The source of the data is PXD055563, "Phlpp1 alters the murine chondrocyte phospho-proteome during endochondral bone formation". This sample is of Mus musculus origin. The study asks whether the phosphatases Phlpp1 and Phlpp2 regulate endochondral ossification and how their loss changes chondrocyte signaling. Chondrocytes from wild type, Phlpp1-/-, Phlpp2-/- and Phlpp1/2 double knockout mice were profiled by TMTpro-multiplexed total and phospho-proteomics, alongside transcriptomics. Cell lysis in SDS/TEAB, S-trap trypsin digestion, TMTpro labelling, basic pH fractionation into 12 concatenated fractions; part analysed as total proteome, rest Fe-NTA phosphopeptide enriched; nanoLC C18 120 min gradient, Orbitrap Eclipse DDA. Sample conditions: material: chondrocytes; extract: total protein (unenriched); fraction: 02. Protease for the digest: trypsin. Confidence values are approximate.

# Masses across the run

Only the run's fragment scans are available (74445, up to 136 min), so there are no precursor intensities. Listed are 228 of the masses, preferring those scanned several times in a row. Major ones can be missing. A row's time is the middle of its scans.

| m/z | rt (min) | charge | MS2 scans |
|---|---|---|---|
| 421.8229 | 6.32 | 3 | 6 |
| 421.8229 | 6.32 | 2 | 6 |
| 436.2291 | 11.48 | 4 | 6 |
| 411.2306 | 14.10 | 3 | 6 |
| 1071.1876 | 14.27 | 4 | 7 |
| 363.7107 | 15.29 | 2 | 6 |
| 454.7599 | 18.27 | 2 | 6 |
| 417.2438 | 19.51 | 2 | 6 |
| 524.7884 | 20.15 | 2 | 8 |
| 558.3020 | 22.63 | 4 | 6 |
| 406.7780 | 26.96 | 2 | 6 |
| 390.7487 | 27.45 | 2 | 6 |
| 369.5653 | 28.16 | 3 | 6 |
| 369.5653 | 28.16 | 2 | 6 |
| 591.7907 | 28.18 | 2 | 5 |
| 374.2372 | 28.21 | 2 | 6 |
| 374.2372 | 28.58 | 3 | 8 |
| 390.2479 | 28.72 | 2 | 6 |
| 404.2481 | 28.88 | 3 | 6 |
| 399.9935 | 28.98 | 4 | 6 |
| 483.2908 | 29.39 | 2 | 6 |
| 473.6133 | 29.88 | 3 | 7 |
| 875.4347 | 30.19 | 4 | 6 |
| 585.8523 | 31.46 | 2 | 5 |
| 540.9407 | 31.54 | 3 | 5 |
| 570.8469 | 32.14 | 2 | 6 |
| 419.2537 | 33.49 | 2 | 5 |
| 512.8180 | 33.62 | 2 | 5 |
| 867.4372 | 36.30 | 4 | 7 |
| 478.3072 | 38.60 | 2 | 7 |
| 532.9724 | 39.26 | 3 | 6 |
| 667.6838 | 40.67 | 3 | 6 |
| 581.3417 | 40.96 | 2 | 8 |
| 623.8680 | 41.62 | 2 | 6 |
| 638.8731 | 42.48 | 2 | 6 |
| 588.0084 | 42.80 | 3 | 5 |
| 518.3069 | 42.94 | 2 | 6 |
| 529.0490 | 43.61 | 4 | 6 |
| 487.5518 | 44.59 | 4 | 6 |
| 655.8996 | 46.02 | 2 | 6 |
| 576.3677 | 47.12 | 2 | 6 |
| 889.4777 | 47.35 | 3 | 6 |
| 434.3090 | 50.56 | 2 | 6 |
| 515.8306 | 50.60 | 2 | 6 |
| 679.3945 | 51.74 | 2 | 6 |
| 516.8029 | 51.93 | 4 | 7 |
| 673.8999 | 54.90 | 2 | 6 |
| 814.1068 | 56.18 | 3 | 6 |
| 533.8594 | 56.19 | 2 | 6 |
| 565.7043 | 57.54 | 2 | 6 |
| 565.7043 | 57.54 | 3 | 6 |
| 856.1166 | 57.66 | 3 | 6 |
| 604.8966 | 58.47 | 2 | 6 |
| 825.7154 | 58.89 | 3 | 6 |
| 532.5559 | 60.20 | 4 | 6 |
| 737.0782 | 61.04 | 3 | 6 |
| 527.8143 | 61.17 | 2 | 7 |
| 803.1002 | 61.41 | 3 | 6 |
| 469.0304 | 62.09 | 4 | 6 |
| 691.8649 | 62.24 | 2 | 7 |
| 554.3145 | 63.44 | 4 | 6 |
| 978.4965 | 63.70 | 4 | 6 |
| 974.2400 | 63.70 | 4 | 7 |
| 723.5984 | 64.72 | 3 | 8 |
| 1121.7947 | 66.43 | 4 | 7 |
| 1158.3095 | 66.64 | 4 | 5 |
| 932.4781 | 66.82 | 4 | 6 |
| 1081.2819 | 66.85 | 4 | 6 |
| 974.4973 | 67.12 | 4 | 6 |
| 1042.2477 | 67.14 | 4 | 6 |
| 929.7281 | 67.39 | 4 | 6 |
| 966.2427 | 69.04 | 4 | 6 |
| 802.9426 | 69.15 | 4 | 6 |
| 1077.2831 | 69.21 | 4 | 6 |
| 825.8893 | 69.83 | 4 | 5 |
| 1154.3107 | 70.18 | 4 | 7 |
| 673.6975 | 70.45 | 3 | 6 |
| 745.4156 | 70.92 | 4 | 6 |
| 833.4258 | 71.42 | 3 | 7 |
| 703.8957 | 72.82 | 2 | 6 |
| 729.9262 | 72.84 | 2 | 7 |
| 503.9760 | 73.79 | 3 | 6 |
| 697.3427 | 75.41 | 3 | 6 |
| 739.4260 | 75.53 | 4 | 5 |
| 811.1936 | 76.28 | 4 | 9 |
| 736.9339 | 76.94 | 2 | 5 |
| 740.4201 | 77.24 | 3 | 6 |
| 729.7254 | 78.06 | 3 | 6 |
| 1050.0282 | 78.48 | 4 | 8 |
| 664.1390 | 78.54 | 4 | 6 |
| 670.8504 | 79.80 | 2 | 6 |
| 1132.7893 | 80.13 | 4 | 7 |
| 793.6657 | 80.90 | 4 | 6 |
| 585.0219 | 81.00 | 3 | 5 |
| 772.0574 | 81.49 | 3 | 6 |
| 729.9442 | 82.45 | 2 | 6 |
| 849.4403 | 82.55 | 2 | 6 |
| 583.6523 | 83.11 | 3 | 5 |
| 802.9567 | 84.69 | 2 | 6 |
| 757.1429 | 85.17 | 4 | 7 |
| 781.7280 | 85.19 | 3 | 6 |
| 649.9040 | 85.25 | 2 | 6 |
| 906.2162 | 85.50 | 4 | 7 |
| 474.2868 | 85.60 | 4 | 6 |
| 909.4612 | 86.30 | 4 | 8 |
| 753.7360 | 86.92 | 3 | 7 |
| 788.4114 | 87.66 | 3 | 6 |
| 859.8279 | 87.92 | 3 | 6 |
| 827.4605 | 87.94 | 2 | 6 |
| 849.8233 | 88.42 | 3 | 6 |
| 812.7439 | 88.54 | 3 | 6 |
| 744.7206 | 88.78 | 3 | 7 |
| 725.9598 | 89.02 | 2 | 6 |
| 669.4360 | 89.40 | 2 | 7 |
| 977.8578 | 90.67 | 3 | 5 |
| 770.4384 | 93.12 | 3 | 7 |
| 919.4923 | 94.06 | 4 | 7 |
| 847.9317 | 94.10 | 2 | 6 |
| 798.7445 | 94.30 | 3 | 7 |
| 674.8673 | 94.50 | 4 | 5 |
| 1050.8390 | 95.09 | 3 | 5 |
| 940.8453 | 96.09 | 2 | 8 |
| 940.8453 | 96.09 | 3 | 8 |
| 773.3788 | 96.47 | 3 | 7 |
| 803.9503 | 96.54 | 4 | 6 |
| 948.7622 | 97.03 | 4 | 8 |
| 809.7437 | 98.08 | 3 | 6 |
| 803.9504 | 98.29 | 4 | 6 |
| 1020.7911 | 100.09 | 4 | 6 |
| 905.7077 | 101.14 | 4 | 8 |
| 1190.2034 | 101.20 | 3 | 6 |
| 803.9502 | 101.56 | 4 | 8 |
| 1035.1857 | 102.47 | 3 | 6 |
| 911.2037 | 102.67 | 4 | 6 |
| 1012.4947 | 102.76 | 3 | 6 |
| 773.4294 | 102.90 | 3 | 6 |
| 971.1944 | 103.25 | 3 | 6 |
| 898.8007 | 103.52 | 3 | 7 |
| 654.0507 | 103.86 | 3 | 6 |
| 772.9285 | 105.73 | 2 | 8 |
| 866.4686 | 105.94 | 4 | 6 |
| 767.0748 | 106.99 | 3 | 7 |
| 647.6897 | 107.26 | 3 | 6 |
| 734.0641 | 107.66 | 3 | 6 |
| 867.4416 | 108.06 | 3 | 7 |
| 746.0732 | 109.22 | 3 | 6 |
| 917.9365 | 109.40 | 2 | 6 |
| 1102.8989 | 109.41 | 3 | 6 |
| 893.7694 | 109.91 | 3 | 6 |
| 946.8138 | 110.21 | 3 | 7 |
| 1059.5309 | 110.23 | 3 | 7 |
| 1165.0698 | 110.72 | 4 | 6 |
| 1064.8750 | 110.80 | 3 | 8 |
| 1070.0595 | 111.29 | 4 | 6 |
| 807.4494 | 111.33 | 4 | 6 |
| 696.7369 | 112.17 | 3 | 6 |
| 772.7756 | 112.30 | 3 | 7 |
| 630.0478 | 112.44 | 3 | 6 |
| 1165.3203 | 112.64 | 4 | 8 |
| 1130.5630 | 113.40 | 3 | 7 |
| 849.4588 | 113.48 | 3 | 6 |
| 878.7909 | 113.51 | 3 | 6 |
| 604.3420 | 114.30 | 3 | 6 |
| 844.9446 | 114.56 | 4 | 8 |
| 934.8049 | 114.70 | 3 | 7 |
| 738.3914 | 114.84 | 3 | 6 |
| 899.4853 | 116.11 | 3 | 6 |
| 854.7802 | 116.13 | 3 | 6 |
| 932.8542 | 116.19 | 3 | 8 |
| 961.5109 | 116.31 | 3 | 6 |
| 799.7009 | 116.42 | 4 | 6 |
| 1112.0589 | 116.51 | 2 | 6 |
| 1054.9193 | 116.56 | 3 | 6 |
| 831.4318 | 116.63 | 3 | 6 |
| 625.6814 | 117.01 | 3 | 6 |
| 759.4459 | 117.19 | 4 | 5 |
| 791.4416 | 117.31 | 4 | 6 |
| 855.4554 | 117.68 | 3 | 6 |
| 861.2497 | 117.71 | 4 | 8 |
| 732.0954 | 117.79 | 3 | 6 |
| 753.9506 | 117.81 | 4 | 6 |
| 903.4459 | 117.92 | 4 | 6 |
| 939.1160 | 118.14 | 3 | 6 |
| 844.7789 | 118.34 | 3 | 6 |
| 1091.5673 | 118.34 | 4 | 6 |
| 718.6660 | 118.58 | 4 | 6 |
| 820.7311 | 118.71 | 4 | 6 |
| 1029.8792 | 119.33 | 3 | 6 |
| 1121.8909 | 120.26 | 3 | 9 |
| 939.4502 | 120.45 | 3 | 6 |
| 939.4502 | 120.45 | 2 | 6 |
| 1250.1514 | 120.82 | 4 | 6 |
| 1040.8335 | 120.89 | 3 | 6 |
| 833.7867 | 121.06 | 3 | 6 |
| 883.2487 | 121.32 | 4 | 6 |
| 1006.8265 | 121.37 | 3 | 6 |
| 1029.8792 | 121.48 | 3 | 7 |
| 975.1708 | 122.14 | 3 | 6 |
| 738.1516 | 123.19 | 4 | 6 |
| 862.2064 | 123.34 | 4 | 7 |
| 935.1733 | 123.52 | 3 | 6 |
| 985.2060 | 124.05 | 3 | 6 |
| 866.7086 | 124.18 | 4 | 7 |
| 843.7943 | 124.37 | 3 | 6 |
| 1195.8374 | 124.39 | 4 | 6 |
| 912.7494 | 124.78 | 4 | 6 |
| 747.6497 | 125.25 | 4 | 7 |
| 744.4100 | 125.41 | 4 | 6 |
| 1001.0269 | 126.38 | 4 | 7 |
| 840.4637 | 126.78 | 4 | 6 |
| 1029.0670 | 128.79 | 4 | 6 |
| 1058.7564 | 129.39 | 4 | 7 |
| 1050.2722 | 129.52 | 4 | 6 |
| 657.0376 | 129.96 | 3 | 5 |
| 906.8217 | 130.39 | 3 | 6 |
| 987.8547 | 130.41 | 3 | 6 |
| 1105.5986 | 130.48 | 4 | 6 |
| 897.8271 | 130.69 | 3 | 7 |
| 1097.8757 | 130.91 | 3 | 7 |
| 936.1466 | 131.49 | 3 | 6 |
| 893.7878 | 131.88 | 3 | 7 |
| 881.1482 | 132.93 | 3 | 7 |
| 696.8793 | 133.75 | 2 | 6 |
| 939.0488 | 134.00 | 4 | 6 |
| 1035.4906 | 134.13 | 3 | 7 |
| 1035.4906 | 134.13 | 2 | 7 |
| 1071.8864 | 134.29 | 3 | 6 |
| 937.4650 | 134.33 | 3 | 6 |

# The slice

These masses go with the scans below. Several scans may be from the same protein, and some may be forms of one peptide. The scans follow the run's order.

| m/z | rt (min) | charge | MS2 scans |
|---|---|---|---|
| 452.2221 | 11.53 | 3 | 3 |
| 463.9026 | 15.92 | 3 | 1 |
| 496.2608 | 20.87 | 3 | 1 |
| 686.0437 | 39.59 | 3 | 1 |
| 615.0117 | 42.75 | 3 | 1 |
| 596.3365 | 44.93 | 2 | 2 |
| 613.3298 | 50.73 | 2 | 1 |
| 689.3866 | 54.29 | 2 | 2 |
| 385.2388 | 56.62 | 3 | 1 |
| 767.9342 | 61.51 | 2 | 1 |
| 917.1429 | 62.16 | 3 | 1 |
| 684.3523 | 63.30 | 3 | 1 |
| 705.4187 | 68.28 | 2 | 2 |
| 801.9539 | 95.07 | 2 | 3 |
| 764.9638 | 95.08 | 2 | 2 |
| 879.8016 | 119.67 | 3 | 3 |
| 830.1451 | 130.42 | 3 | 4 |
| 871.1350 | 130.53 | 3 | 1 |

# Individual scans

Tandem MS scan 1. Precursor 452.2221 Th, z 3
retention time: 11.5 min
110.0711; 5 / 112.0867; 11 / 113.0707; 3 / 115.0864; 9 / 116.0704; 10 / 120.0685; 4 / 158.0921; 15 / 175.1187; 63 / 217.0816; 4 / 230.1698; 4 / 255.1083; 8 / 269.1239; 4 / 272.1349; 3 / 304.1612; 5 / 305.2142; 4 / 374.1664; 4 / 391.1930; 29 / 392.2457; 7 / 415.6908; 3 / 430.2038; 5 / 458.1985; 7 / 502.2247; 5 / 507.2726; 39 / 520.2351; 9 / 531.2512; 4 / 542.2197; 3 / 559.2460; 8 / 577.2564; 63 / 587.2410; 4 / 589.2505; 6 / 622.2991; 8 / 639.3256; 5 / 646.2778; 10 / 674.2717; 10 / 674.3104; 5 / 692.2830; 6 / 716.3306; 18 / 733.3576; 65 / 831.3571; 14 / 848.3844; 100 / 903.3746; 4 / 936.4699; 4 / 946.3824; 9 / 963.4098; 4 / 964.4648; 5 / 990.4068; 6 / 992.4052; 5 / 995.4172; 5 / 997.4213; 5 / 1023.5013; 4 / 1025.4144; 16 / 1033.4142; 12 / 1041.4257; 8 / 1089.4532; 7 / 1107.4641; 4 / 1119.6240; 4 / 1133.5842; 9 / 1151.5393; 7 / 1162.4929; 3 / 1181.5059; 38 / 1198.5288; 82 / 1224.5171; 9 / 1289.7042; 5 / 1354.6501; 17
Peptide: [TMTpro]-SDDRGESER
Probability correct: 99%
Close rivals: none
Protein: Nipped-B-like protein (Nipbl, Q6KCD5)
Ion assignments:
m/z 112.0867: imm R-17
m/z 158.0921: y1-17
m/z 175.1187: y1
m/z 217.0816: int(ES)
m/z 272.1349: int(DR)
m/z 304.1612: y2
m/z 305.2142: cleaved tag
m/z 374.1664: y3-17
m/z 391.1930: y3
m/z 392.2457: b1
m/z 415.6908: y7-18(2+)
m/z 430.2038: int(RGES)
m/z 458.1985: int(DRGE)
m/z 502.2247: y4-18
m/z 507.2726: b2
m/z 520.2351: y4
m/z 559.2460: y5-18
m/z 577.2564: y5
m/z 622.2991: b3
m/z 716.3306: y6-17
m/z 733.3576: y6
m/z 831.3571: y7-17
m/z 848.3844: y7
m/z 936.4699: a6
m/z 946.3824: y8-17
m/z 963.4098: y8
m/z 964.4648: b6
m/z 1354.6501: prec

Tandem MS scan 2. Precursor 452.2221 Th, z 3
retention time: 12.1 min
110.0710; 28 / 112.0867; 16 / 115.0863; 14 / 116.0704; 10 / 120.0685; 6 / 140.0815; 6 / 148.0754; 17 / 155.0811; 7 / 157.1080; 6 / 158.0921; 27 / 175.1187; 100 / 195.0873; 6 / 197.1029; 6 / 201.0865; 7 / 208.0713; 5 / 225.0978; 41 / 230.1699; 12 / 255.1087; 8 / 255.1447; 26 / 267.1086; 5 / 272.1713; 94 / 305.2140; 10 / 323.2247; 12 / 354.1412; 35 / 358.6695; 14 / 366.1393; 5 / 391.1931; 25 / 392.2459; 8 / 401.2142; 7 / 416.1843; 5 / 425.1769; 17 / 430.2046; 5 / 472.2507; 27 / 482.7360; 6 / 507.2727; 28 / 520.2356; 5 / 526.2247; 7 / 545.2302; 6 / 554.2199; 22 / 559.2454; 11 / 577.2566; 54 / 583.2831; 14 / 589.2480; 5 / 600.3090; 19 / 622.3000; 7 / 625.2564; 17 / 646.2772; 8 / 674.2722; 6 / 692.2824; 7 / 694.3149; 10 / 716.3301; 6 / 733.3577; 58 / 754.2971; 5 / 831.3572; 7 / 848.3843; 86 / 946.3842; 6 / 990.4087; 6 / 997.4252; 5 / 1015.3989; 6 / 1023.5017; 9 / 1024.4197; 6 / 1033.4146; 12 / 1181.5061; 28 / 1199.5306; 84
The same precursor as scan 1. The peaks in common include that scan's b2, b3, y1, y3, y4, y5, y6 and y7.
Peptide: [TMTpro]-SDDRGESER
Probability correct: 99%
Close rivals: none
Protein: Nipped-B-like protein (Nipbl, Q6KCD5)
Ion assignments:
m/z 112.0867: imm R-17
m/z 157.1080: y1-18
m/z 158.0921: y1-17
m/z 175.1187: y1
m/z 305.2140: cleaved tag
m/z 358.6695: y6-17(2+)
m/z 391.1931: y3
m/z 392.2459: b1
m/z 416.1843: y7-17(2+)
m/z 430.2046: int(RGES)
m/z 482.7360: b6(2+)
m/z 507.2727: b2
m/z 520.2356: y4
m/z 559.2454: y5-18
m/z 577.2566: y5
m/z 622.3000: b3
m/z 716.3301: y6-17
m/z 733.3577: y6
m/z 831.3572: y7-17
m/z 848.3843: y7
m/z 946.3842: y8-17

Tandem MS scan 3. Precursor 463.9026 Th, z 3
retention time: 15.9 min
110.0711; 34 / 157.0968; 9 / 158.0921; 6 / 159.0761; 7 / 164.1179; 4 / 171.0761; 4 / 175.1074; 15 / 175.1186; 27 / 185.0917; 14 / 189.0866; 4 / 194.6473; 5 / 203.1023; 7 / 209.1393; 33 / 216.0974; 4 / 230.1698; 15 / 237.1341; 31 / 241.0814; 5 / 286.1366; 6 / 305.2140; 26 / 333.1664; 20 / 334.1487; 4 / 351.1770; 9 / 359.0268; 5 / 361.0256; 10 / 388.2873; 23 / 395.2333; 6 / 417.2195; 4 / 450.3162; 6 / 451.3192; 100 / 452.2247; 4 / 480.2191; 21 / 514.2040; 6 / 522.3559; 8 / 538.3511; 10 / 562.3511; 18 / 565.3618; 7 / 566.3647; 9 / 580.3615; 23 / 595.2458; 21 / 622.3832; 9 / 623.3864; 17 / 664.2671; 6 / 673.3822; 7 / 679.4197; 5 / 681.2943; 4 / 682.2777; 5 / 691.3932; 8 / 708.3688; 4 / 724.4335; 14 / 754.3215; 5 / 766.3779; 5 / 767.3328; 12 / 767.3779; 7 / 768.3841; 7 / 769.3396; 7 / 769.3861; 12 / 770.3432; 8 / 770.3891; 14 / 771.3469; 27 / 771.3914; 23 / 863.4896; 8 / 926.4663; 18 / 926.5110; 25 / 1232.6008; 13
Peptide: HVNEDSQEK[TMTpro]
Probability correct: 99%
Close rivals: none
Protein: DNA-directed RNA polymerase II subunit RPB1 (Polr2a, P08775)
Ion assignments:
m/z 110.0711: imm H
m/z 209.1393: a2
m/z 237.1341: b2
m/z 305.2140: cleaved tag
m/z 333.1664: b3-18
m/z 334.1487: b3-17
m/z 351.1770: b3
m/z 451.3192: y1
m/z 452.2247: a4
m/z 480.2191: b4
m/z 562.3511: y2-18
m/z 580.3615: y2
m/z 595.2458: b5
m/z 664.2671: b6-18
m/z 682.2777: b6
m/z 691.3932: y3-17

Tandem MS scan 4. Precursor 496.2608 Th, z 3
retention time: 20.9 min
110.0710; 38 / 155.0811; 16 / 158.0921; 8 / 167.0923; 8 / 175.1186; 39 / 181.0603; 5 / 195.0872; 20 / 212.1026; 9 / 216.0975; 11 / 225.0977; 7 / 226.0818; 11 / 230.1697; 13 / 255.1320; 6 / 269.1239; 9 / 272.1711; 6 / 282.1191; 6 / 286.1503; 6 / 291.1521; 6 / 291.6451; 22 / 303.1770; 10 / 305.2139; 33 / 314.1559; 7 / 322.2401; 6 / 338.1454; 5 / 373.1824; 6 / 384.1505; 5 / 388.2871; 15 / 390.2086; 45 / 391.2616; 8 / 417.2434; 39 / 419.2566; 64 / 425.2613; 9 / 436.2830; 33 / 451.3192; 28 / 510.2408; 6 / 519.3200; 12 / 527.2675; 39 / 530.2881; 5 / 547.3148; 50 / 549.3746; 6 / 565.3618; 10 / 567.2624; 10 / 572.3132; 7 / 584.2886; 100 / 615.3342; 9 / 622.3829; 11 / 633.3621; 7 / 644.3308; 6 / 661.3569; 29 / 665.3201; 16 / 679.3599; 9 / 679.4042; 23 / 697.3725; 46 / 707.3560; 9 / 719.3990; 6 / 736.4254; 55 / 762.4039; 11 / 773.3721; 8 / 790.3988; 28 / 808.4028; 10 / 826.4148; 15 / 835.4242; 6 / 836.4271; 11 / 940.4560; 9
Peptide: [TMTpro]-NQNELGHSQR
Probability correct: 99%
Close rivals: none
Protein: Sideroflexin-2 (Sfxn2, Q925N2)
Ion assignments:
m/z 110.0710: imm H
m/z 158.0921: y1-17
m/z 167.0923: int(GH-28)
m/z 175.1186: y1
m/z 195.0872: int(GH)
m/z 216.0975: int(SQ)
m/z 225.0977: int(HS)
m/z 255.1320: y4-18(2+)
m/z 282.1191: int(GHS)
m/z 286.1503: y2-17
m/z 303.1770: y2
m/z 305.2139: cleaved tag
m/z 314.1559: y8(3+)
m/z 373.1824: y3-17
m/z 390.2086: y3
m/z 391.2616: a1
m/z 419.2566: b1
m/z 510.2408: y4-17
m/z 519.3200: a2
m/z 527.2675: y4
m/z 530.2881: b2-17
m/z 547.3148: b2
m/z 567.2624: y5-17
m/z 584.2886: y5
m/z 633.3621: a3
m/z 644.3308: b3-17
m/z 661.3569: b3
m/z 679.3599: y6-18
m/z 697.3725: y6
m/z 762.4039: a4
m/z 773.3721: b4-17
m/z 790.3988: b4
m/z 808.4028: y7-18
m/z 826.4148: y7
m/z 940.4560: y8

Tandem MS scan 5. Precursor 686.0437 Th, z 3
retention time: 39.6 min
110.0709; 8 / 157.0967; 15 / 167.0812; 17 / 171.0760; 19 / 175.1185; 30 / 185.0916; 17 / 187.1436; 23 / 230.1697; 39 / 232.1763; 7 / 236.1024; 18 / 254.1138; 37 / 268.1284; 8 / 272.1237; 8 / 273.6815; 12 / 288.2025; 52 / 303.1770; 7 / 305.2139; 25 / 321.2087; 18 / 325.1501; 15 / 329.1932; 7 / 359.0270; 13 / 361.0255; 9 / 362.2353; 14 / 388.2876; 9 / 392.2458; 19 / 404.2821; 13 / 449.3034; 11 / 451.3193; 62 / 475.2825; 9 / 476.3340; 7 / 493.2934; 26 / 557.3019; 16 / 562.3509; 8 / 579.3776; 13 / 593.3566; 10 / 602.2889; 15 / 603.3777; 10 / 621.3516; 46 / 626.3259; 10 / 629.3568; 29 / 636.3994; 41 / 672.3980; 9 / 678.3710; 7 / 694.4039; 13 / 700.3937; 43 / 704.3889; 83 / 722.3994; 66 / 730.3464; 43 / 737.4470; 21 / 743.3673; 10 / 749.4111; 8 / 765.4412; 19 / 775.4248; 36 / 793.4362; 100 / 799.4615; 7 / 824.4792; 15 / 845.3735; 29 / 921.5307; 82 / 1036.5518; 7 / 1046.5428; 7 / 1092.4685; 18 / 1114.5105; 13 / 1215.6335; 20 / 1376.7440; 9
Peptide: [TMTpro]-STQTAPSSAPSTGQK[TMTpro]
Probability correct: 99%
Close rivals: none
Protein: Nuclear pore complex protein Nup214 (Nup214, Q80U93)
Ion assignments:
m/z 157.0967: int(PS-28)
m/z 167.0812: int(PS-18)
m/z 185.0916: int(PS)
m/z 254.1138: int(PSS-18)
m/z 272.1237: int(PSS)
m/z 305.2139: cleaved tag
m/z 392.2458: b1
m/z 451.3193: y1
m/z 475.2825: b2-18
m/z 493.2934: b2
m/z 562.3509: y2-17
m/z 579.3776: y2
m/z 593.3566: a3
m/z 621.3516: b3
m/z 636.3994: y3
m/z 694.4039: a4
m/z 704.3889: b4-18
m/z 722.3994: b4
m/z 737.4470: y4
m/z 765.4412: a5
m/z 775.4248: b5-18
m/z 793.4362: b5
m/z 824.4792: y5
m/z 921.5307: y6
m/z 1046.5428: b8-18

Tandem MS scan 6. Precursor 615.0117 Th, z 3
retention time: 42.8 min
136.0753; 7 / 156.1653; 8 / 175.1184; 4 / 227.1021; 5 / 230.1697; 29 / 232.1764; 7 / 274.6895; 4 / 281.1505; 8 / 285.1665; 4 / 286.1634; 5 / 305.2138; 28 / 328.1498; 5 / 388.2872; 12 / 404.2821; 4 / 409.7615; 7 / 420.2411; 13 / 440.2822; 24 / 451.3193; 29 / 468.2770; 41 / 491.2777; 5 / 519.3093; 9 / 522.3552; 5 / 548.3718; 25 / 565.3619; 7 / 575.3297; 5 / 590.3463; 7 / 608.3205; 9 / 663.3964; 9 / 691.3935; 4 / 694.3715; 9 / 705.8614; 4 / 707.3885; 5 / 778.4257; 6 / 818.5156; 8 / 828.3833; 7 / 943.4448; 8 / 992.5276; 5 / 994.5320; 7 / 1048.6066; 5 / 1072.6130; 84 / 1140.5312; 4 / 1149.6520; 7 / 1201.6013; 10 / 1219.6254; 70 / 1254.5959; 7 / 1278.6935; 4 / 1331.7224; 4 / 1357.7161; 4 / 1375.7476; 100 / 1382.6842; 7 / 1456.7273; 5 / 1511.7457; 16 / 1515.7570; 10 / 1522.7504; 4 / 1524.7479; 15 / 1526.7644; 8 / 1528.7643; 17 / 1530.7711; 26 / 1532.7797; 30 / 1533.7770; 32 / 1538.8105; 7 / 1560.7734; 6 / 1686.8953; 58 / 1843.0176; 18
Peptide: [TMTpro]-YPETTEGGRPK[TMTpro]
Probability correct: 99%
Close rivals: none
Protein: DNA-directed RNA polymerase II subunit RPB1 (Polr2a, P08775)
Ion assignments:
m/z 136.0753: imm Y
m/z 274.6895: y2(2+)
m/z 305.2138: cleaved tag
m/z 328.1498: int(PET)
m/z 409.7615: y5(2+)
m/z 440.2822: a1
m/z 451.3193: y1
m/z 468.2770: b1
m/z 548.3718: y2
m/z 575.3297: y8(2+)
m/z 694.3715: b3
m/z 818.5156: y5
m/z 1048.6066: y7
m/z 1149.6520: y8
m/z 1278.6935: y9
m/z 1375.7476: y10
m/z 1843.0176: prec

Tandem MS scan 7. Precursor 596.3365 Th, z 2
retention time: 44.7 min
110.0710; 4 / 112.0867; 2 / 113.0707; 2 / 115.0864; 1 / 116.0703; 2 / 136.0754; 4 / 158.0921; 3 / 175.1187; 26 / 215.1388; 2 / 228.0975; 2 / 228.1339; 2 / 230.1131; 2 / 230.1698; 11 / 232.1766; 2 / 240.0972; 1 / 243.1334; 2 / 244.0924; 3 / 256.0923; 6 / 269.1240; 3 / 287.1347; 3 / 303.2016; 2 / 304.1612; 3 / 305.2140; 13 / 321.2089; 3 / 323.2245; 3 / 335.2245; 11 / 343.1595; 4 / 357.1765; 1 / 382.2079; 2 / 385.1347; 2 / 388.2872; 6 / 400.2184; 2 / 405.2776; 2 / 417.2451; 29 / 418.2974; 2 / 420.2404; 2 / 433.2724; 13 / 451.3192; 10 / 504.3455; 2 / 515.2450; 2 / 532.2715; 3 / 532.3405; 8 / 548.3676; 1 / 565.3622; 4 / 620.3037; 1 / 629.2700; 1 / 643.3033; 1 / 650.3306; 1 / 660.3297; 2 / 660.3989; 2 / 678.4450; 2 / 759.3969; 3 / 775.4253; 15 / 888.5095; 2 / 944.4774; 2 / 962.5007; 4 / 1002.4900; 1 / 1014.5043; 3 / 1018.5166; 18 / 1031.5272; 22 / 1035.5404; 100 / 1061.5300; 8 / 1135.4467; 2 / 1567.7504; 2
Peptide: [TMTpro]-QVQDLER
Probability correct: 99%
Close rivals: none
Protein: Regulator of nonsense transcripts 2 (Upf2, A2AT37)
Ion assignments:
m/z 112.0867: imm R-17
m/z 158.0921: y1-17
m/z 175.1187: y1
m/z 287.1347: y2-17
m/z 304.1612: y2
m/z 305.2140: cleaved tag
m/z 343.1595: int(VQD)
m/z 357.1765: int(QDL)
m/z 400.2184: y3-17
m/z 405.2776: a1
m/z 417.2451: y3
m/z 433.2724: b1
m/z 504.3455: a2
m/z 515.2450: y4-17
m/z 532.2715: y4
m/z 532.3405: b2
m/z 643.3033: y5-17
m/z 660.3297: y5
m/z 660.3989: b3
m/z 759.3969: y6
m/z 775.4253: b4
m/z 888.5095: b5

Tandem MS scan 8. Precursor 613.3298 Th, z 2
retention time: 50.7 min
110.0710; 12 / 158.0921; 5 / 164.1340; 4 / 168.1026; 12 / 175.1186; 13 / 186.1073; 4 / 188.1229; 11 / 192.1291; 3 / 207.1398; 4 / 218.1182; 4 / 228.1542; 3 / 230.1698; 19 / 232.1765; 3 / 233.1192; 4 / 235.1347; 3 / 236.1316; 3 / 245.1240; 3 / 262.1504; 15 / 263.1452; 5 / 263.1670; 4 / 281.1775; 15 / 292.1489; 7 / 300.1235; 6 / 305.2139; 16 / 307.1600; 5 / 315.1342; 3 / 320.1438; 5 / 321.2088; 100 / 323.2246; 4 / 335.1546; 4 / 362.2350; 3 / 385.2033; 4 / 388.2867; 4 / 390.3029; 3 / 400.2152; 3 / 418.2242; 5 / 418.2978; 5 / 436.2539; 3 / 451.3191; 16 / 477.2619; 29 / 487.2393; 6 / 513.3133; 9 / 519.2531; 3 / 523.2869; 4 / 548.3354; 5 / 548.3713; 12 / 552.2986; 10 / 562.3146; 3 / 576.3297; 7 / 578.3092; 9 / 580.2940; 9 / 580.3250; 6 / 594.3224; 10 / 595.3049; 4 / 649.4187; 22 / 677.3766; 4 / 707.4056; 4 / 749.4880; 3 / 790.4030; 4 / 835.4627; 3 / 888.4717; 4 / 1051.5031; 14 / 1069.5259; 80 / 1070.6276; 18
Peptide: [TMTpro]-MSALQESR
Probability correct: 90%
Close rivals: none
Protein: Dystrobrevin beta (Dtnb, O70585) (or a close relative)
Ion assignments:
m/z 158.0921: y1-17
m/z 175.1186: y1
m/z 245.1240: y2-17
m/z 262.1504: y2
m/z 305.2139: cleaved tag
m/z 436.2539: b1
m/z 519.2531: y4
m/z 523.2869: b2
m/z 594.3224: b3
m/z 707.4056: b4
m/z 790.4030: y7
m/z 835.4627: b5

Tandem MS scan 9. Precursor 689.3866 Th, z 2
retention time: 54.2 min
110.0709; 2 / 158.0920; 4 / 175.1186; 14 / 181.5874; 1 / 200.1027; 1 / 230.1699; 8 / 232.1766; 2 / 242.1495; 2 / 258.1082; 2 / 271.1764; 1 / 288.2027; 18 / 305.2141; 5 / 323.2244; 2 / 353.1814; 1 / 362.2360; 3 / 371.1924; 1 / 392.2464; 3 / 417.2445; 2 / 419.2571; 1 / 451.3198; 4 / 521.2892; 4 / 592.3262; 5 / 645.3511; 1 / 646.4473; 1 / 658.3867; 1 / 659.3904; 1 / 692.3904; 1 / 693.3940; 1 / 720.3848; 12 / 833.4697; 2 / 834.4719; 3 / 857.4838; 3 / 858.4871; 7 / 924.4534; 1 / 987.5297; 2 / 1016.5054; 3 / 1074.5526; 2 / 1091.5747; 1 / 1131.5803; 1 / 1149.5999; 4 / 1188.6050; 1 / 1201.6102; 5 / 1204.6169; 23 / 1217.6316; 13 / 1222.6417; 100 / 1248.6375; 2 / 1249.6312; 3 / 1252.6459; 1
Peptide: [TMTpro]-SEAQLQEIR
Probability correct: 99%
Close rivals: none
Protein: Nuclear pore complex protein Nup214 (Nup214, Q80U93)
Ion assignments:
m/z 158.0920: y1-17
m/z 175.1186: y1
m/z 271.1764: y2-17
m/z 288.2027: y2
m/z 305.2141: cleaved tag
m/z 353.1814: int(LQE-18)
m/z 371.1924: int(LQE)
m/z 392.2464: b1
m/z 417.2445: y3
m/z 521.2892: b2
m/z 592.3262: b3
m/z 658.3867: y5
m/z 692.3904: a4
m/z 720.3848: b4
m/z 833.4697: b5
m/z 857.4838: y7

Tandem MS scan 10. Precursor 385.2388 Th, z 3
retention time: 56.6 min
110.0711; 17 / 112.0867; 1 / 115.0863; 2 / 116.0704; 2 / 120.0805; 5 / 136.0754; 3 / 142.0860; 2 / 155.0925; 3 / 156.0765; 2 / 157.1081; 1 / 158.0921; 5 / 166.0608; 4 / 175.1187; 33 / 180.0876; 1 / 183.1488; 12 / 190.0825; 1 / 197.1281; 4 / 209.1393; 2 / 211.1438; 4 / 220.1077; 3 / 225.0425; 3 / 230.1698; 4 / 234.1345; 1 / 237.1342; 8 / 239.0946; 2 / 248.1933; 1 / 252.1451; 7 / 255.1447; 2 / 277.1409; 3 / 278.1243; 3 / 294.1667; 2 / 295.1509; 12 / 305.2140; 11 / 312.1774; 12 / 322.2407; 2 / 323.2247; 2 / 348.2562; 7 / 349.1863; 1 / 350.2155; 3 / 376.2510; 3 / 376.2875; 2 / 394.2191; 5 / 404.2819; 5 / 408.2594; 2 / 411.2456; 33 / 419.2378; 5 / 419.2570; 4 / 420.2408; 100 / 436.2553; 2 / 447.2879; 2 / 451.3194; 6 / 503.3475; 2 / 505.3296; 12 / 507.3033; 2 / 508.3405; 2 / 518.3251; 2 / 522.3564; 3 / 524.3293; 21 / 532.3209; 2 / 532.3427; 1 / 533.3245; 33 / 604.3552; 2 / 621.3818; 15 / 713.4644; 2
Peptide: [TMTpro]-DIPIVHR
Probability correct: 99%
Close rivals: none
Protein: Signal peptidase complex catalytic subunit SEC11C (Sec11c, Q9D8V7)
Ion assignments:
m/z 110.0711: imm H
m/z 112.0867: imm R-17
m/z 157.1081: y1-18
m/z 158.0921: y1-17
m/z 175.1187: y1
m/z 183.1488: int(IP-28)
m/z 209.1393: int(VH-28)
m/z 211.1438: int(IP)
m/z 237.1342: int(VH)
m/z 294.1667: y2-18
m/z 295.1509: y2-17
m/z 305.2140: cleaved tag
m/z 312.1774: y2
m/z 350.2155: int(IVH)
m/z 394.2191: y3-17
m/z 411.2456: y3
m/z 420.2408: b1
m/z 505.3296: a2
m/z 507.3033: y4-17
m/z 524.3293: y4
m/z 533.3245: b2
m/z 604.3552: y5-17
m/z 621.3818: y5

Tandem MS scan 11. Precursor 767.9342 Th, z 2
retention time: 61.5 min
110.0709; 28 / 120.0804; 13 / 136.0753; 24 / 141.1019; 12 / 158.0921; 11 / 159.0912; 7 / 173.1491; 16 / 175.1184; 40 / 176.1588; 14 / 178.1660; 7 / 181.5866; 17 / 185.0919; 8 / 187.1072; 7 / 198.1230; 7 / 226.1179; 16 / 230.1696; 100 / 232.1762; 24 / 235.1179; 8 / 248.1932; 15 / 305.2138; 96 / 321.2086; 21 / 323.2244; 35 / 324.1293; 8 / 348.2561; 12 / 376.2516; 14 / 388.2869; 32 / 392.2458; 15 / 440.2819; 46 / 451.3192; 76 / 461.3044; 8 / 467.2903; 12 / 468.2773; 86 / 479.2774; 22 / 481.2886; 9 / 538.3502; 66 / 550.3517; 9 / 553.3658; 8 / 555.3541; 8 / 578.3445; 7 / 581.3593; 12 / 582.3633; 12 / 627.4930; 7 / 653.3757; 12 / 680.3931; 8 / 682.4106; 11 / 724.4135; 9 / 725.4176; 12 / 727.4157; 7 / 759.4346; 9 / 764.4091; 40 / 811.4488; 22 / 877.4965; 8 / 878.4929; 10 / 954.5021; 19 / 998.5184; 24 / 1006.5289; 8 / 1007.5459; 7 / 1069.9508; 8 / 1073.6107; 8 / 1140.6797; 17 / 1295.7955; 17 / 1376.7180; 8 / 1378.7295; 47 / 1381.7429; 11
Peptide: [TMTpro]-YITEADSK[TMTpro]
Probability correct: 99%
Close rivals: none
Protein: Rho GTPase-activating protein 5 (Arhgap5, P97393)
Ion assignments:
m/z 136.0753: imm Y
m/z 305.2138: cleaved tag
m/z 440.2819: a1
m/z 451.3192: y1
m/z 468.2773: b1
m/z 538.3502: y2
m/z 553.3658: a2
m/z 581.3593: b2
m/z 653.3757: y3
m/z 682.4106: b3
m/z 724.4135: y4
m/z 811.4488: b4
m/z 954.5021: y6

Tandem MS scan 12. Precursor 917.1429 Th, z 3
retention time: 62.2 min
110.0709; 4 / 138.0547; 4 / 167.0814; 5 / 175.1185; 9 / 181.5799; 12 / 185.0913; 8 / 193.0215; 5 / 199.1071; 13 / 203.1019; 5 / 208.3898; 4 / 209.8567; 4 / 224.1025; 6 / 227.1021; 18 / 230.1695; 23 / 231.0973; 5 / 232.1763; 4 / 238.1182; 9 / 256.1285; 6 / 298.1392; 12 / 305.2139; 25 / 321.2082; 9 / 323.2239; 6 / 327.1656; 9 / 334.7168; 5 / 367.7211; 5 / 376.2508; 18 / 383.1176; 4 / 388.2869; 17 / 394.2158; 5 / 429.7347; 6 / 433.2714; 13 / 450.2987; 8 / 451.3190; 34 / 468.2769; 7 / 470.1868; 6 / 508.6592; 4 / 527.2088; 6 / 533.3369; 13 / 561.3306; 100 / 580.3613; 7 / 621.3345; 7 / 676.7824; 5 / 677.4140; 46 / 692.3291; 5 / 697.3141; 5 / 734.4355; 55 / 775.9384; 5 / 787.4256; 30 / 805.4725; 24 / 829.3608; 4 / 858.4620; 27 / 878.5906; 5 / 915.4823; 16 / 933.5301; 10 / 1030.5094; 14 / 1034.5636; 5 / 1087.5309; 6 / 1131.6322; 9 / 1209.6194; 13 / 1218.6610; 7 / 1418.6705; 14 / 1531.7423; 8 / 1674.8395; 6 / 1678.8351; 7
Peptide: [TMTpro]-AGQPEAGDGTTEISPTGAAGPEK[TMTpro]
Probability correct: 99%
Close rivals: none
Protein: Ribosome biogenesis protein NOP53 (Nop53, Q8BK35)
Ion assignments:
m/z 167.0814: int(SP-18)
m/z 185.0913: int(SP)
m/z 199.1071: int(PT)
m/z 203.1019: int(TT)
m/z 227.1021: int(PE)
m/z 231.0973: int(TE)
m/z 238.1182: int(PTG-18)
m/z 256.1285: int(PTG)
m/z 298.1392: int(PEA)
m/z 305.2139: cleaved tag
m/z 327.1656: int(PTGA)
m/z 367.7211: y4(2+)
m/z 376.2508: b1
m/z 433.2714: b2
m/z 451.3190: y1
m/z 470.1868: int(PEAGD)
m/z 527.2088: int(PEAGDG)
m/z 533.3369: a3
m/z 561.3306: b3
m/z 580.3613: y2
m/z 677.4140: y3
m/z 734.4355: y4
m/z 787.4256: b5
m/z 805.4725: y5
m/z 858.4620: b6
m/z 915.4823: b7
m/z 933.5301: y7
m/z 1030.5094: b8
m/z 1087.5309: b9
m/z 1131.6322: y9
m/z 1218.6610: y10
m/z 1418.6705: b12
m/z 1531.7423: b13

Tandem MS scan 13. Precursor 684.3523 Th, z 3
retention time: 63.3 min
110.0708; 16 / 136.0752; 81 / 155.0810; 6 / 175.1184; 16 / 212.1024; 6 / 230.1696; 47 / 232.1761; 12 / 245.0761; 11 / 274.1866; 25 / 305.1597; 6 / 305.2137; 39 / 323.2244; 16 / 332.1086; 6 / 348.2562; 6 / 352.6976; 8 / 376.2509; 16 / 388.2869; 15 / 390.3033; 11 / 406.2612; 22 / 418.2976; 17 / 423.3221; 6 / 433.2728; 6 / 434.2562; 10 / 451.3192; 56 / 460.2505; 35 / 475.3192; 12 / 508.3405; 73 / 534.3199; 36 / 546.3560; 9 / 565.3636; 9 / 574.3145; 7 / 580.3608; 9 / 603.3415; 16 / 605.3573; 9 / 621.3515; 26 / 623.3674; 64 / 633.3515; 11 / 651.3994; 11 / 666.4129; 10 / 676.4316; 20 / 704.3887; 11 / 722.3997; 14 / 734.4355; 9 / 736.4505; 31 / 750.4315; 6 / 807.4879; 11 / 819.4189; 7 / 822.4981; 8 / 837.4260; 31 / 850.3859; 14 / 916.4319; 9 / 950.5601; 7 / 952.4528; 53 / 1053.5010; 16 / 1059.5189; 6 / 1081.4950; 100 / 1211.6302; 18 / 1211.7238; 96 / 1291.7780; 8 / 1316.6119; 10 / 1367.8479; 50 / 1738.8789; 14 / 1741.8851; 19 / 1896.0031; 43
Peptide: [TMTpro]-TQSTDDEYALDGK[TMTpro]
Probability correct: 99%
Close rivals: none
Protein: Rho GTPase-activating protein 5 (Arhgap5, P97393)
Ion assignments:
m/z 136.0752: imm Y
m/z 245.0761: int(DE)
m/z 305.2137: cleaved tag
m/z 332.1086: int(TDD)
m/z 406.2612: b1
m/z 451.3192: y1
m/z 508.3405: y2
m/z 534.3199: b2
m/z 603.3415: b3-18
m/z 605.3573: y3-18
m/z 621.3515: b3
m/z 623.3674: y3
m/z 704.3887: b4-18
m/z 722.3997: b4
m/z 736.4505: y4
m/z 807.4879: y5
m/z 819.4189: b5-18
m/z 837.4260: b5
m/z 952.4528: b6
m/z 1053.5010: a7
m/z 1081.4950: b7

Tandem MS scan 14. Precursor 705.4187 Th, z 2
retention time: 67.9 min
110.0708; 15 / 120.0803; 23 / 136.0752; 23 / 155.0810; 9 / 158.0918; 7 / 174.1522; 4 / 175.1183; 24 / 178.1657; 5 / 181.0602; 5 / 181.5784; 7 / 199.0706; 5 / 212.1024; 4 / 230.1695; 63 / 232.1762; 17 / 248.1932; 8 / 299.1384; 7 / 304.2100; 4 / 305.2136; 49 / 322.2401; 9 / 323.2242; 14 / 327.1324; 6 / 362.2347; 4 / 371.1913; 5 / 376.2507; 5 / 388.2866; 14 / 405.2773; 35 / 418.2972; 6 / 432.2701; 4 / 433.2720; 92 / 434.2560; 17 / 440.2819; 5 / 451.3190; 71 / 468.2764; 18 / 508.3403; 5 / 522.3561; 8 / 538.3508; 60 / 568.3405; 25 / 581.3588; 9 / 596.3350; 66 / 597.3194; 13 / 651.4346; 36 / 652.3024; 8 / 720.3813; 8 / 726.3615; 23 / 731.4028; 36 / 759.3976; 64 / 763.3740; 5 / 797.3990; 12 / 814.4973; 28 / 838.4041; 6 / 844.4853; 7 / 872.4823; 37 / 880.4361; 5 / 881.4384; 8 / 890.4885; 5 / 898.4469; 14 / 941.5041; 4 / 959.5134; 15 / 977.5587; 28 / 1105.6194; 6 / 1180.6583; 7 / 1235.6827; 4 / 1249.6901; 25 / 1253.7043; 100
Peptide: [TMTpro]-YYGAISK[TMTpro]
Probability correct: 85%
Close rivals: something unlisted (prob. 15%)
Protein: Nipped-B-like protein (Nipbl, Q6KCD5)
Ion assignments:
m/z 136.0752: imm Y
m/z 305.2136: cleaved tag
m/z 440.2819: a1
m/z 451.3190: y1
m/z 468.2764: b1
m/z 538.3508: y2
m/z 651.4346: y3
m/z 731.4028: a4
m/z 759.3976: b4
m/z 844.4853: a5
m/z 872.4823: b5
m/z 941.5041: b6-18
m/z 959.5134: b6

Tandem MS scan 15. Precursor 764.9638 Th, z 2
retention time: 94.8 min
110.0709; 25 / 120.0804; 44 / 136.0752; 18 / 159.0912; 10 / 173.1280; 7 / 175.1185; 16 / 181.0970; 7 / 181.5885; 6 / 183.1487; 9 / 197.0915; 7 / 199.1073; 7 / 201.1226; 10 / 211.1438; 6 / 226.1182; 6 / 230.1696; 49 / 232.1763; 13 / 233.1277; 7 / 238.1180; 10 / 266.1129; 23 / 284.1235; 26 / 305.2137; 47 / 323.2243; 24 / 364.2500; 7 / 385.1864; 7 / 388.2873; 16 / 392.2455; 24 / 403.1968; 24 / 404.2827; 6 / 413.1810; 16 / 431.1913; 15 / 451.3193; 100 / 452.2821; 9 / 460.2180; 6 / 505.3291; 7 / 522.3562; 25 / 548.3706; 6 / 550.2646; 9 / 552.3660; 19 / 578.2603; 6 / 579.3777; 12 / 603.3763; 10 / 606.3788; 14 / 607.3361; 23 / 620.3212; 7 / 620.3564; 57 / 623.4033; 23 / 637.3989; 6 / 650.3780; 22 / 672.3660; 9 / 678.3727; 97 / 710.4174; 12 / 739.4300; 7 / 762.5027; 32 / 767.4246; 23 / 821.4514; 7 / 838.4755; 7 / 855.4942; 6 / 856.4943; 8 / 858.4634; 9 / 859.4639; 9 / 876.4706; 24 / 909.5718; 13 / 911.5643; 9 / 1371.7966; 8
Peptide: [TMTpro]-SIDFPLTK[TMTpro]
Probability correct: 99%
Close rivals: none
Protein: CAAX prenyl protease 1 homolog (Zmpste24, Q80W54)
Ion assignments:
m/z 120.0804: imm F
m/z 305.2137: cleaved tag
m/z 364.2500: a1
m/z 392.2455: b1
m/z 451.3193: y1
m/z 505.3291: b2
m/z 552.3660: y2
m/z 620.3564: b3
m/z 739.4300: a4
m/z 762.5027: y4
m/z 767.4246: b4
m/z 909.5718: y5

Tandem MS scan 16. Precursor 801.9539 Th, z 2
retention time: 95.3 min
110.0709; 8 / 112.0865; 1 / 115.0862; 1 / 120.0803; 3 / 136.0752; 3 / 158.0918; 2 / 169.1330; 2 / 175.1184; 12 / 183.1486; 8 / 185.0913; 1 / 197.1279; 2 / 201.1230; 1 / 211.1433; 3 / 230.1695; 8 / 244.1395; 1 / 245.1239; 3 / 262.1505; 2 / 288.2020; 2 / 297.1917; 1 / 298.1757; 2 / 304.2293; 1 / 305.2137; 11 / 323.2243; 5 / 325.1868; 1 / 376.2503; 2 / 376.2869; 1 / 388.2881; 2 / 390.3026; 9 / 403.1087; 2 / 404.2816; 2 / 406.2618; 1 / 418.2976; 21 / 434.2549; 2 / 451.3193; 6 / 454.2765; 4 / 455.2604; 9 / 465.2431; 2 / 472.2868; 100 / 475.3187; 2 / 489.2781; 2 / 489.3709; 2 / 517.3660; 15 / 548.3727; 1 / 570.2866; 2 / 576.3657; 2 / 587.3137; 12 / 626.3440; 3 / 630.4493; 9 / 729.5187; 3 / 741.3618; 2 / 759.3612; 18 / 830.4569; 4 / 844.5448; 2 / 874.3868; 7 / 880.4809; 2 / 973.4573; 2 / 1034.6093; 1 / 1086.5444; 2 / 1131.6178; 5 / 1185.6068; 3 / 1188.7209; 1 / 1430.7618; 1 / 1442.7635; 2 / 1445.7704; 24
Peptide: [TMTpro]-LVIVN[Deamidated]GDDPLSR
Probability correct: 99%
Close rivals: none
Protein: DNA-directed RNA polymerase II subunit RPB1 (Polr2a, P08775)
Ion assignments:
m/z 112.0865: imm R-17
m/z 158.0918: y1-17
m/z 175.1184: y1
m/z 183.1486: int(PL-28)
m/z 201.1230: int(LS)
m/z 211.1433: int(PL)
m/z 244.1395: y2-18
m/z 245.1239: y2-17
m/z 262.1505: y2
m/z 298.1757: int(PLS)
m/z 305.2137: cleaved tag
m/z 390.3026: a1
m/z 403.1087: int(N[Deamidated]GDD)
m/z 418.2976: b1
m/z 454.2765: y4-18
m/z 455.2604: y4-17
m/z 472.2868: y4
m/z 489.3709: a2
m/z 517.3660: b2
m/z 570.2866: y5-17
m/z 587.3137: y5
m/z 630.4493: b3
m/z 729.5187: b4
m/z 759.3612: y7
m/z 844.5448: b5
m/z 874.3868: y8
m/z 973.4573: y9
m/z 1086.5444: y10
m/z 1131.6178: b8
m/z 1185.6068: y11

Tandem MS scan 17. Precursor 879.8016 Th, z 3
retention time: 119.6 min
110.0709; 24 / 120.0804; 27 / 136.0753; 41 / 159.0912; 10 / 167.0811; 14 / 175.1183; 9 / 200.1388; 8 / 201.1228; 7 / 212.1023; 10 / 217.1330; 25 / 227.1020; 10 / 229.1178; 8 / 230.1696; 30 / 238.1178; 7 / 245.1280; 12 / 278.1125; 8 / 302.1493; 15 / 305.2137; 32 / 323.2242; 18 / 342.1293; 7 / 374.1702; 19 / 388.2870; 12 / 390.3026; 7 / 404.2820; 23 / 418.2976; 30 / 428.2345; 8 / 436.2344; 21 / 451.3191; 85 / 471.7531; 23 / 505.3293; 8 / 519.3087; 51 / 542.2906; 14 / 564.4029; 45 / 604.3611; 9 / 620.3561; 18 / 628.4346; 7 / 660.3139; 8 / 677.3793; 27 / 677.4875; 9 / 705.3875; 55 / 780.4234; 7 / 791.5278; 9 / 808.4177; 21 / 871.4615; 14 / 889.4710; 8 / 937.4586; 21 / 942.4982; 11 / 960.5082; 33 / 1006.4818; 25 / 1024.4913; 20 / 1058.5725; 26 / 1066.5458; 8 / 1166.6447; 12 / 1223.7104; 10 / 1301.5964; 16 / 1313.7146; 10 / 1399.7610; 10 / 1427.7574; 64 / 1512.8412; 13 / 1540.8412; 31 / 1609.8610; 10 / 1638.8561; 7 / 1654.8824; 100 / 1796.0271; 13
Peptide: [TMTpro]-SLDGMESYNLPFGMNIIK[TMTpro]
Probability correct: 98%
Close rivals: none
Protein: Solute carrier family 23 member 2 (Slc23a2, Q9EPR4)
Ion assignments:
m/z 120.0804: imm F
m/z 136.0753: imm Y
m/z 302.1493: int(PFG)
m/z 305.2137: cleaved tag
m/z 451.3191: y1
m/z 505.3293: b2
m/z 564.4029: y2
m/z 620.3561: b3
m/z 660.3139: int(PFGMNI)
m/z 677.3793: b4
m/z 677.4875: y3
m/z 780.4234: a5
m/z 791.5278: y4
m/z 808.4177: b5
m/z 937.4586: b6
m/z 1006.4818: b7-18
m/z 1024.4913: b7
m/z 1223.7104: y8
m/z 1301.5964: b9

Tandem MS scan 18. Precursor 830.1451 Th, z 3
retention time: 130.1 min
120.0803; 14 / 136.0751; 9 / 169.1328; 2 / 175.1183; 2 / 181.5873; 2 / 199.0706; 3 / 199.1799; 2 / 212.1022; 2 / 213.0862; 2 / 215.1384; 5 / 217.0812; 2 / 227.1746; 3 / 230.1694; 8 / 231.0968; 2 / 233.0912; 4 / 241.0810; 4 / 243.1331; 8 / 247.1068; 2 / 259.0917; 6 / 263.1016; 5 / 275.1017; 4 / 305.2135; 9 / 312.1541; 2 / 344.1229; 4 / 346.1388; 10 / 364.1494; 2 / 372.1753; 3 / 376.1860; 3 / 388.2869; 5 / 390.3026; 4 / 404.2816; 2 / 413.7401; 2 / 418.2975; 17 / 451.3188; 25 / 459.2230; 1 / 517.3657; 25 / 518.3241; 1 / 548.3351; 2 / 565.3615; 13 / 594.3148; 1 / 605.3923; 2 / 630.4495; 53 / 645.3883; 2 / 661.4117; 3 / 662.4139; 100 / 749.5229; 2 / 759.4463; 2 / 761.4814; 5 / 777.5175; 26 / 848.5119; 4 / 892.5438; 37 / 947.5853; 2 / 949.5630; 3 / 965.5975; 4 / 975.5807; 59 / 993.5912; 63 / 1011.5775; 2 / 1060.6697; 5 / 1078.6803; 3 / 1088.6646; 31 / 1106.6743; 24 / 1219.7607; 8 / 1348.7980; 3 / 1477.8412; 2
Peptide: [TMTpro]-IVLFDTLLEEYSVPNK[TMTpro]
Probability correct: 99%
Close rivals: none
Protein: CAAX prenyl protease 1 homolog (Zmpste24, Q80W54)
Ion assignments:
m/z 120.0803: imm F
m/z 136.0751: imm Y
m/z 199.0706: int(DT-18)
m/z 199.1799: int(LL-28)
m/z 212.1022: int(PN)
m/z 215.1384: int(TL)
m/z 217.0812: int(DT)
m/z 227.1746: int(LL)
m/z 231.0968: int(EE-28)
m/z 241.0810: int(EE-18)
m/z 243.1331: int(LE)
m/z 259.0917: int(EE)
m/z 263.1016: int(FD)
m/z 305.2135: cleaved tag
m/z 346.1388: int(FDT-18)
m/z 364.1494: int(FDT)
m/z 372.1753: int(LEE)
m/z 376.1860: int(LFD)
m/z 390.3026: a1
m/z 418.2975: b1
m/z 451.3188: y1
m/z 517.3657: b2
m/z 548.3351: y2-17
m/z 565.3615: y2
m/z 630.4495: b3
m/z 645.3883: y3-17
m/z 662.4139: y3
m/z 749.5229: a4
m/z 761.4814: y4
m/z 777.5175: b4
m/z 848.5119: y5
m/z 892.5438: b5
m/z 965.5975: a6
m/z 975.5807: b6-18
m/z 993.5912: b6
m/z 1011.5775: y6
m/z 1078.6803: a7
m/z 1088.6646: b7-18
m/z 1106.6743: b7
m/z 1219.7607: b8
m/z 1348.7980: b9
m/z 1477.8412: b10

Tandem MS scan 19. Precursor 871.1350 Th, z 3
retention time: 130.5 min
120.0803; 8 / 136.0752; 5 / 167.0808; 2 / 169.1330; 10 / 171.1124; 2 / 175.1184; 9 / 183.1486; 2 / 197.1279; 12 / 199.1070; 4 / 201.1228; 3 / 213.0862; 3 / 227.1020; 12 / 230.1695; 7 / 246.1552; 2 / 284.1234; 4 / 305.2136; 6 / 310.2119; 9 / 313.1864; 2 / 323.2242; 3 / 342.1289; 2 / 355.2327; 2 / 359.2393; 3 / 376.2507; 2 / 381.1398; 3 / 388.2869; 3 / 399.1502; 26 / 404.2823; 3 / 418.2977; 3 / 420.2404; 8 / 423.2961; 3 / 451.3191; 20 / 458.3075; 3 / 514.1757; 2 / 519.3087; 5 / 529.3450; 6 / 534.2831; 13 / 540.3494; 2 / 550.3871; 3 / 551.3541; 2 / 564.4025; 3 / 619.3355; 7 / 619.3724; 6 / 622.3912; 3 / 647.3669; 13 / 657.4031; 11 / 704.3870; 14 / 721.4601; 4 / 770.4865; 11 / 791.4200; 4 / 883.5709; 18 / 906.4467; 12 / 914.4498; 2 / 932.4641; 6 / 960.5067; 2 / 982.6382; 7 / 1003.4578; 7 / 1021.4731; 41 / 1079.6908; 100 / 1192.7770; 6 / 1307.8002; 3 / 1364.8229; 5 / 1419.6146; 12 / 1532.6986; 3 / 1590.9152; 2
Peptide: [TMTpro]-DNLGSDDPEGDIPVLLQAVLAR
Probability correct: 99%
Close rivals: none
Protein: Nipped-B-like protein (Nipbl, Q6KCD5)
Ion assignments:
m/z 169.1330: int(PV-28)
m/z 171.1124: int(LG)
m/z 175.1184: y1
m/z 197.1279: int(PV)
m/z 199.1070: int(PE-28)
m/z 213.0862: int(DP)
m/z 227.1020: int(PE)
m/z 246.1552: y2
m/z 284.1234: int(PEG)
m/z 305.2136: cleaved tag
m/z 310.2119: int(IPV)
m/z 313.1864: int(LQA)
m/z 342.1289: int(DPE)
m/z 355.2327: int(LLQ)
m/z 359.2393: y3
m/z 399.1502: int(DPEG)
m/z 420.2404: b1
m/z 423.2961: int(IPVL)
m/z 458.3075: y4
m/z 529.3450: y5
m/z 534.2831: b2
m/z 540.3494: y10(2+)
m/z 551.3541: int(PVLLQ)
m/z 619.3724: a3
m/z 622.3912: int(PVLLQA)
m/z 647.3669: b3
m/z 657.4031: y6
m/z 704.3870: b4
m/z 770.4865: y7
m/z 791.4200: b5
m/z 883.5709: y8
m/z 906.4467: b6
m/z 982.6382: y9
m/z 1003.4578: b7-18
m/z 1021.4731: b7
m/z 1079.6908: y10
m/z 1192.7770: y11
m/z 1307.8002: y12
m/z 1364.8229: y13
m/z 1419.6146: b11
m/z 1532.6986: b12
m/z 1590.9152: y15

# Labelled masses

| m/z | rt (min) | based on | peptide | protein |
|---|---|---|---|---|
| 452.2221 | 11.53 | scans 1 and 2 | [TMTpro]-SDDRGESER | Nipbl |
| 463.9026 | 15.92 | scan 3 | HVNEDSQEK[TMTpro] | Polr2a |
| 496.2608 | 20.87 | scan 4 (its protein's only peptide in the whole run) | [TMTpro]-NQNELGHSQR | Sfxn2 (rests on one peptide) |
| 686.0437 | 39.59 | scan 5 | [TMTpro]-STQTAPSSAPSTGQK[TMTpro] | Nup214 |
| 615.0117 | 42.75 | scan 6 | [TMTpro]-YPETTEGGRPK[TMTpro] | Polr2a |
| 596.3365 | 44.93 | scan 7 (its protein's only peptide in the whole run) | [TMTpro]-QVQDLER | Upf2 (rests on one peptide) |
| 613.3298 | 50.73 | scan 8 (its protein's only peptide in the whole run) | [TMTpro]-MSALQESR | Dtnb (or a close relative) (rests on one peptide) |
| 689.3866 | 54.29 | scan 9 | [TMTpro]-SEAQLQEIR | Nup214 |
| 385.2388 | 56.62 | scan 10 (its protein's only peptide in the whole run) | [TMTpro]-DIPIVHR | Sec11c (rests on one peptide) |
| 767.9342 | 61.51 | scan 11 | [TMTpro]-YITEADSK[TMTpro] | Arhgap5 |
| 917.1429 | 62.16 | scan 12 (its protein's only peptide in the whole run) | [TMTpro]-AGQPEAGDGTTEISPTGAAGPEK[TMTpro] | Nop53 (rests on one peptide) |
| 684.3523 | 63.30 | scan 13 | [TMTpro]-TQSTDDEYALDGK[TMTpro] | Arhgap5 |
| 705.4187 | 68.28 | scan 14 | [TMTpro]-YYGAISK[TMTpro] | Nipbl |
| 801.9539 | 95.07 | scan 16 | [TMTpro]-LVIVN[Deamidated]GDDPLSR | Polr2a |
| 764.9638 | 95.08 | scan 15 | [TMTpro]-SIDFPLTK[TMTpro] | Zmpste24 |
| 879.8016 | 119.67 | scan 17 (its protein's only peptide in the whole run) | [TMTpro]-SLDGMESYNLPFGMNIIK[TMTpro] | Slc23a2 (rests on one peptide) |
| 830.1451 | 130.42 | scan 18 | [TMTpro]-IVLFDTLLEEYSVPNK[TMTpro] | Zmpste24 |
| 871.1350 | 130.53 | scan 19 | [TMTpro]-DNLGSDDPEGDIPVLLQAVLAR | Nipbl |

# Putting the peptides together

- Scans 1, 2, 14 and 19: 3 peptides of Nipped-B-like protein (Nipbl, Q6KCD5). These scans cover residues 81-102, 822-830 and 2107-2113 of its 2798 residues.
- Scans 3, 6 and 16: 3 peptides of DNA-directed RNA polymerase II subunit RPB1 (Polr2a, P08775). These scans cover residues 43-53, 204-212 and 1020-1031 of its 1970 residues.
- Scans 5 and 9: 2 peptides of Nuclear pore complex protein Nup214 (Nup214, Q80U93). These scans cover residues 645-659 and 801-809 of its 2085 residues.
- Scans 11 and 13: 2 peptides of Rho GTPase-activating protein 5 (Arhgap5, P97393). These scans cover residues 465-472 and 616-628 of its 1503 residues.
- Scans 15 and 18: 2 peptides of CAAX prenyl protease 1 homolog (Zmpste24, Q80W54). These scans cover residues 244-251 and 277-292 of its 475 residues.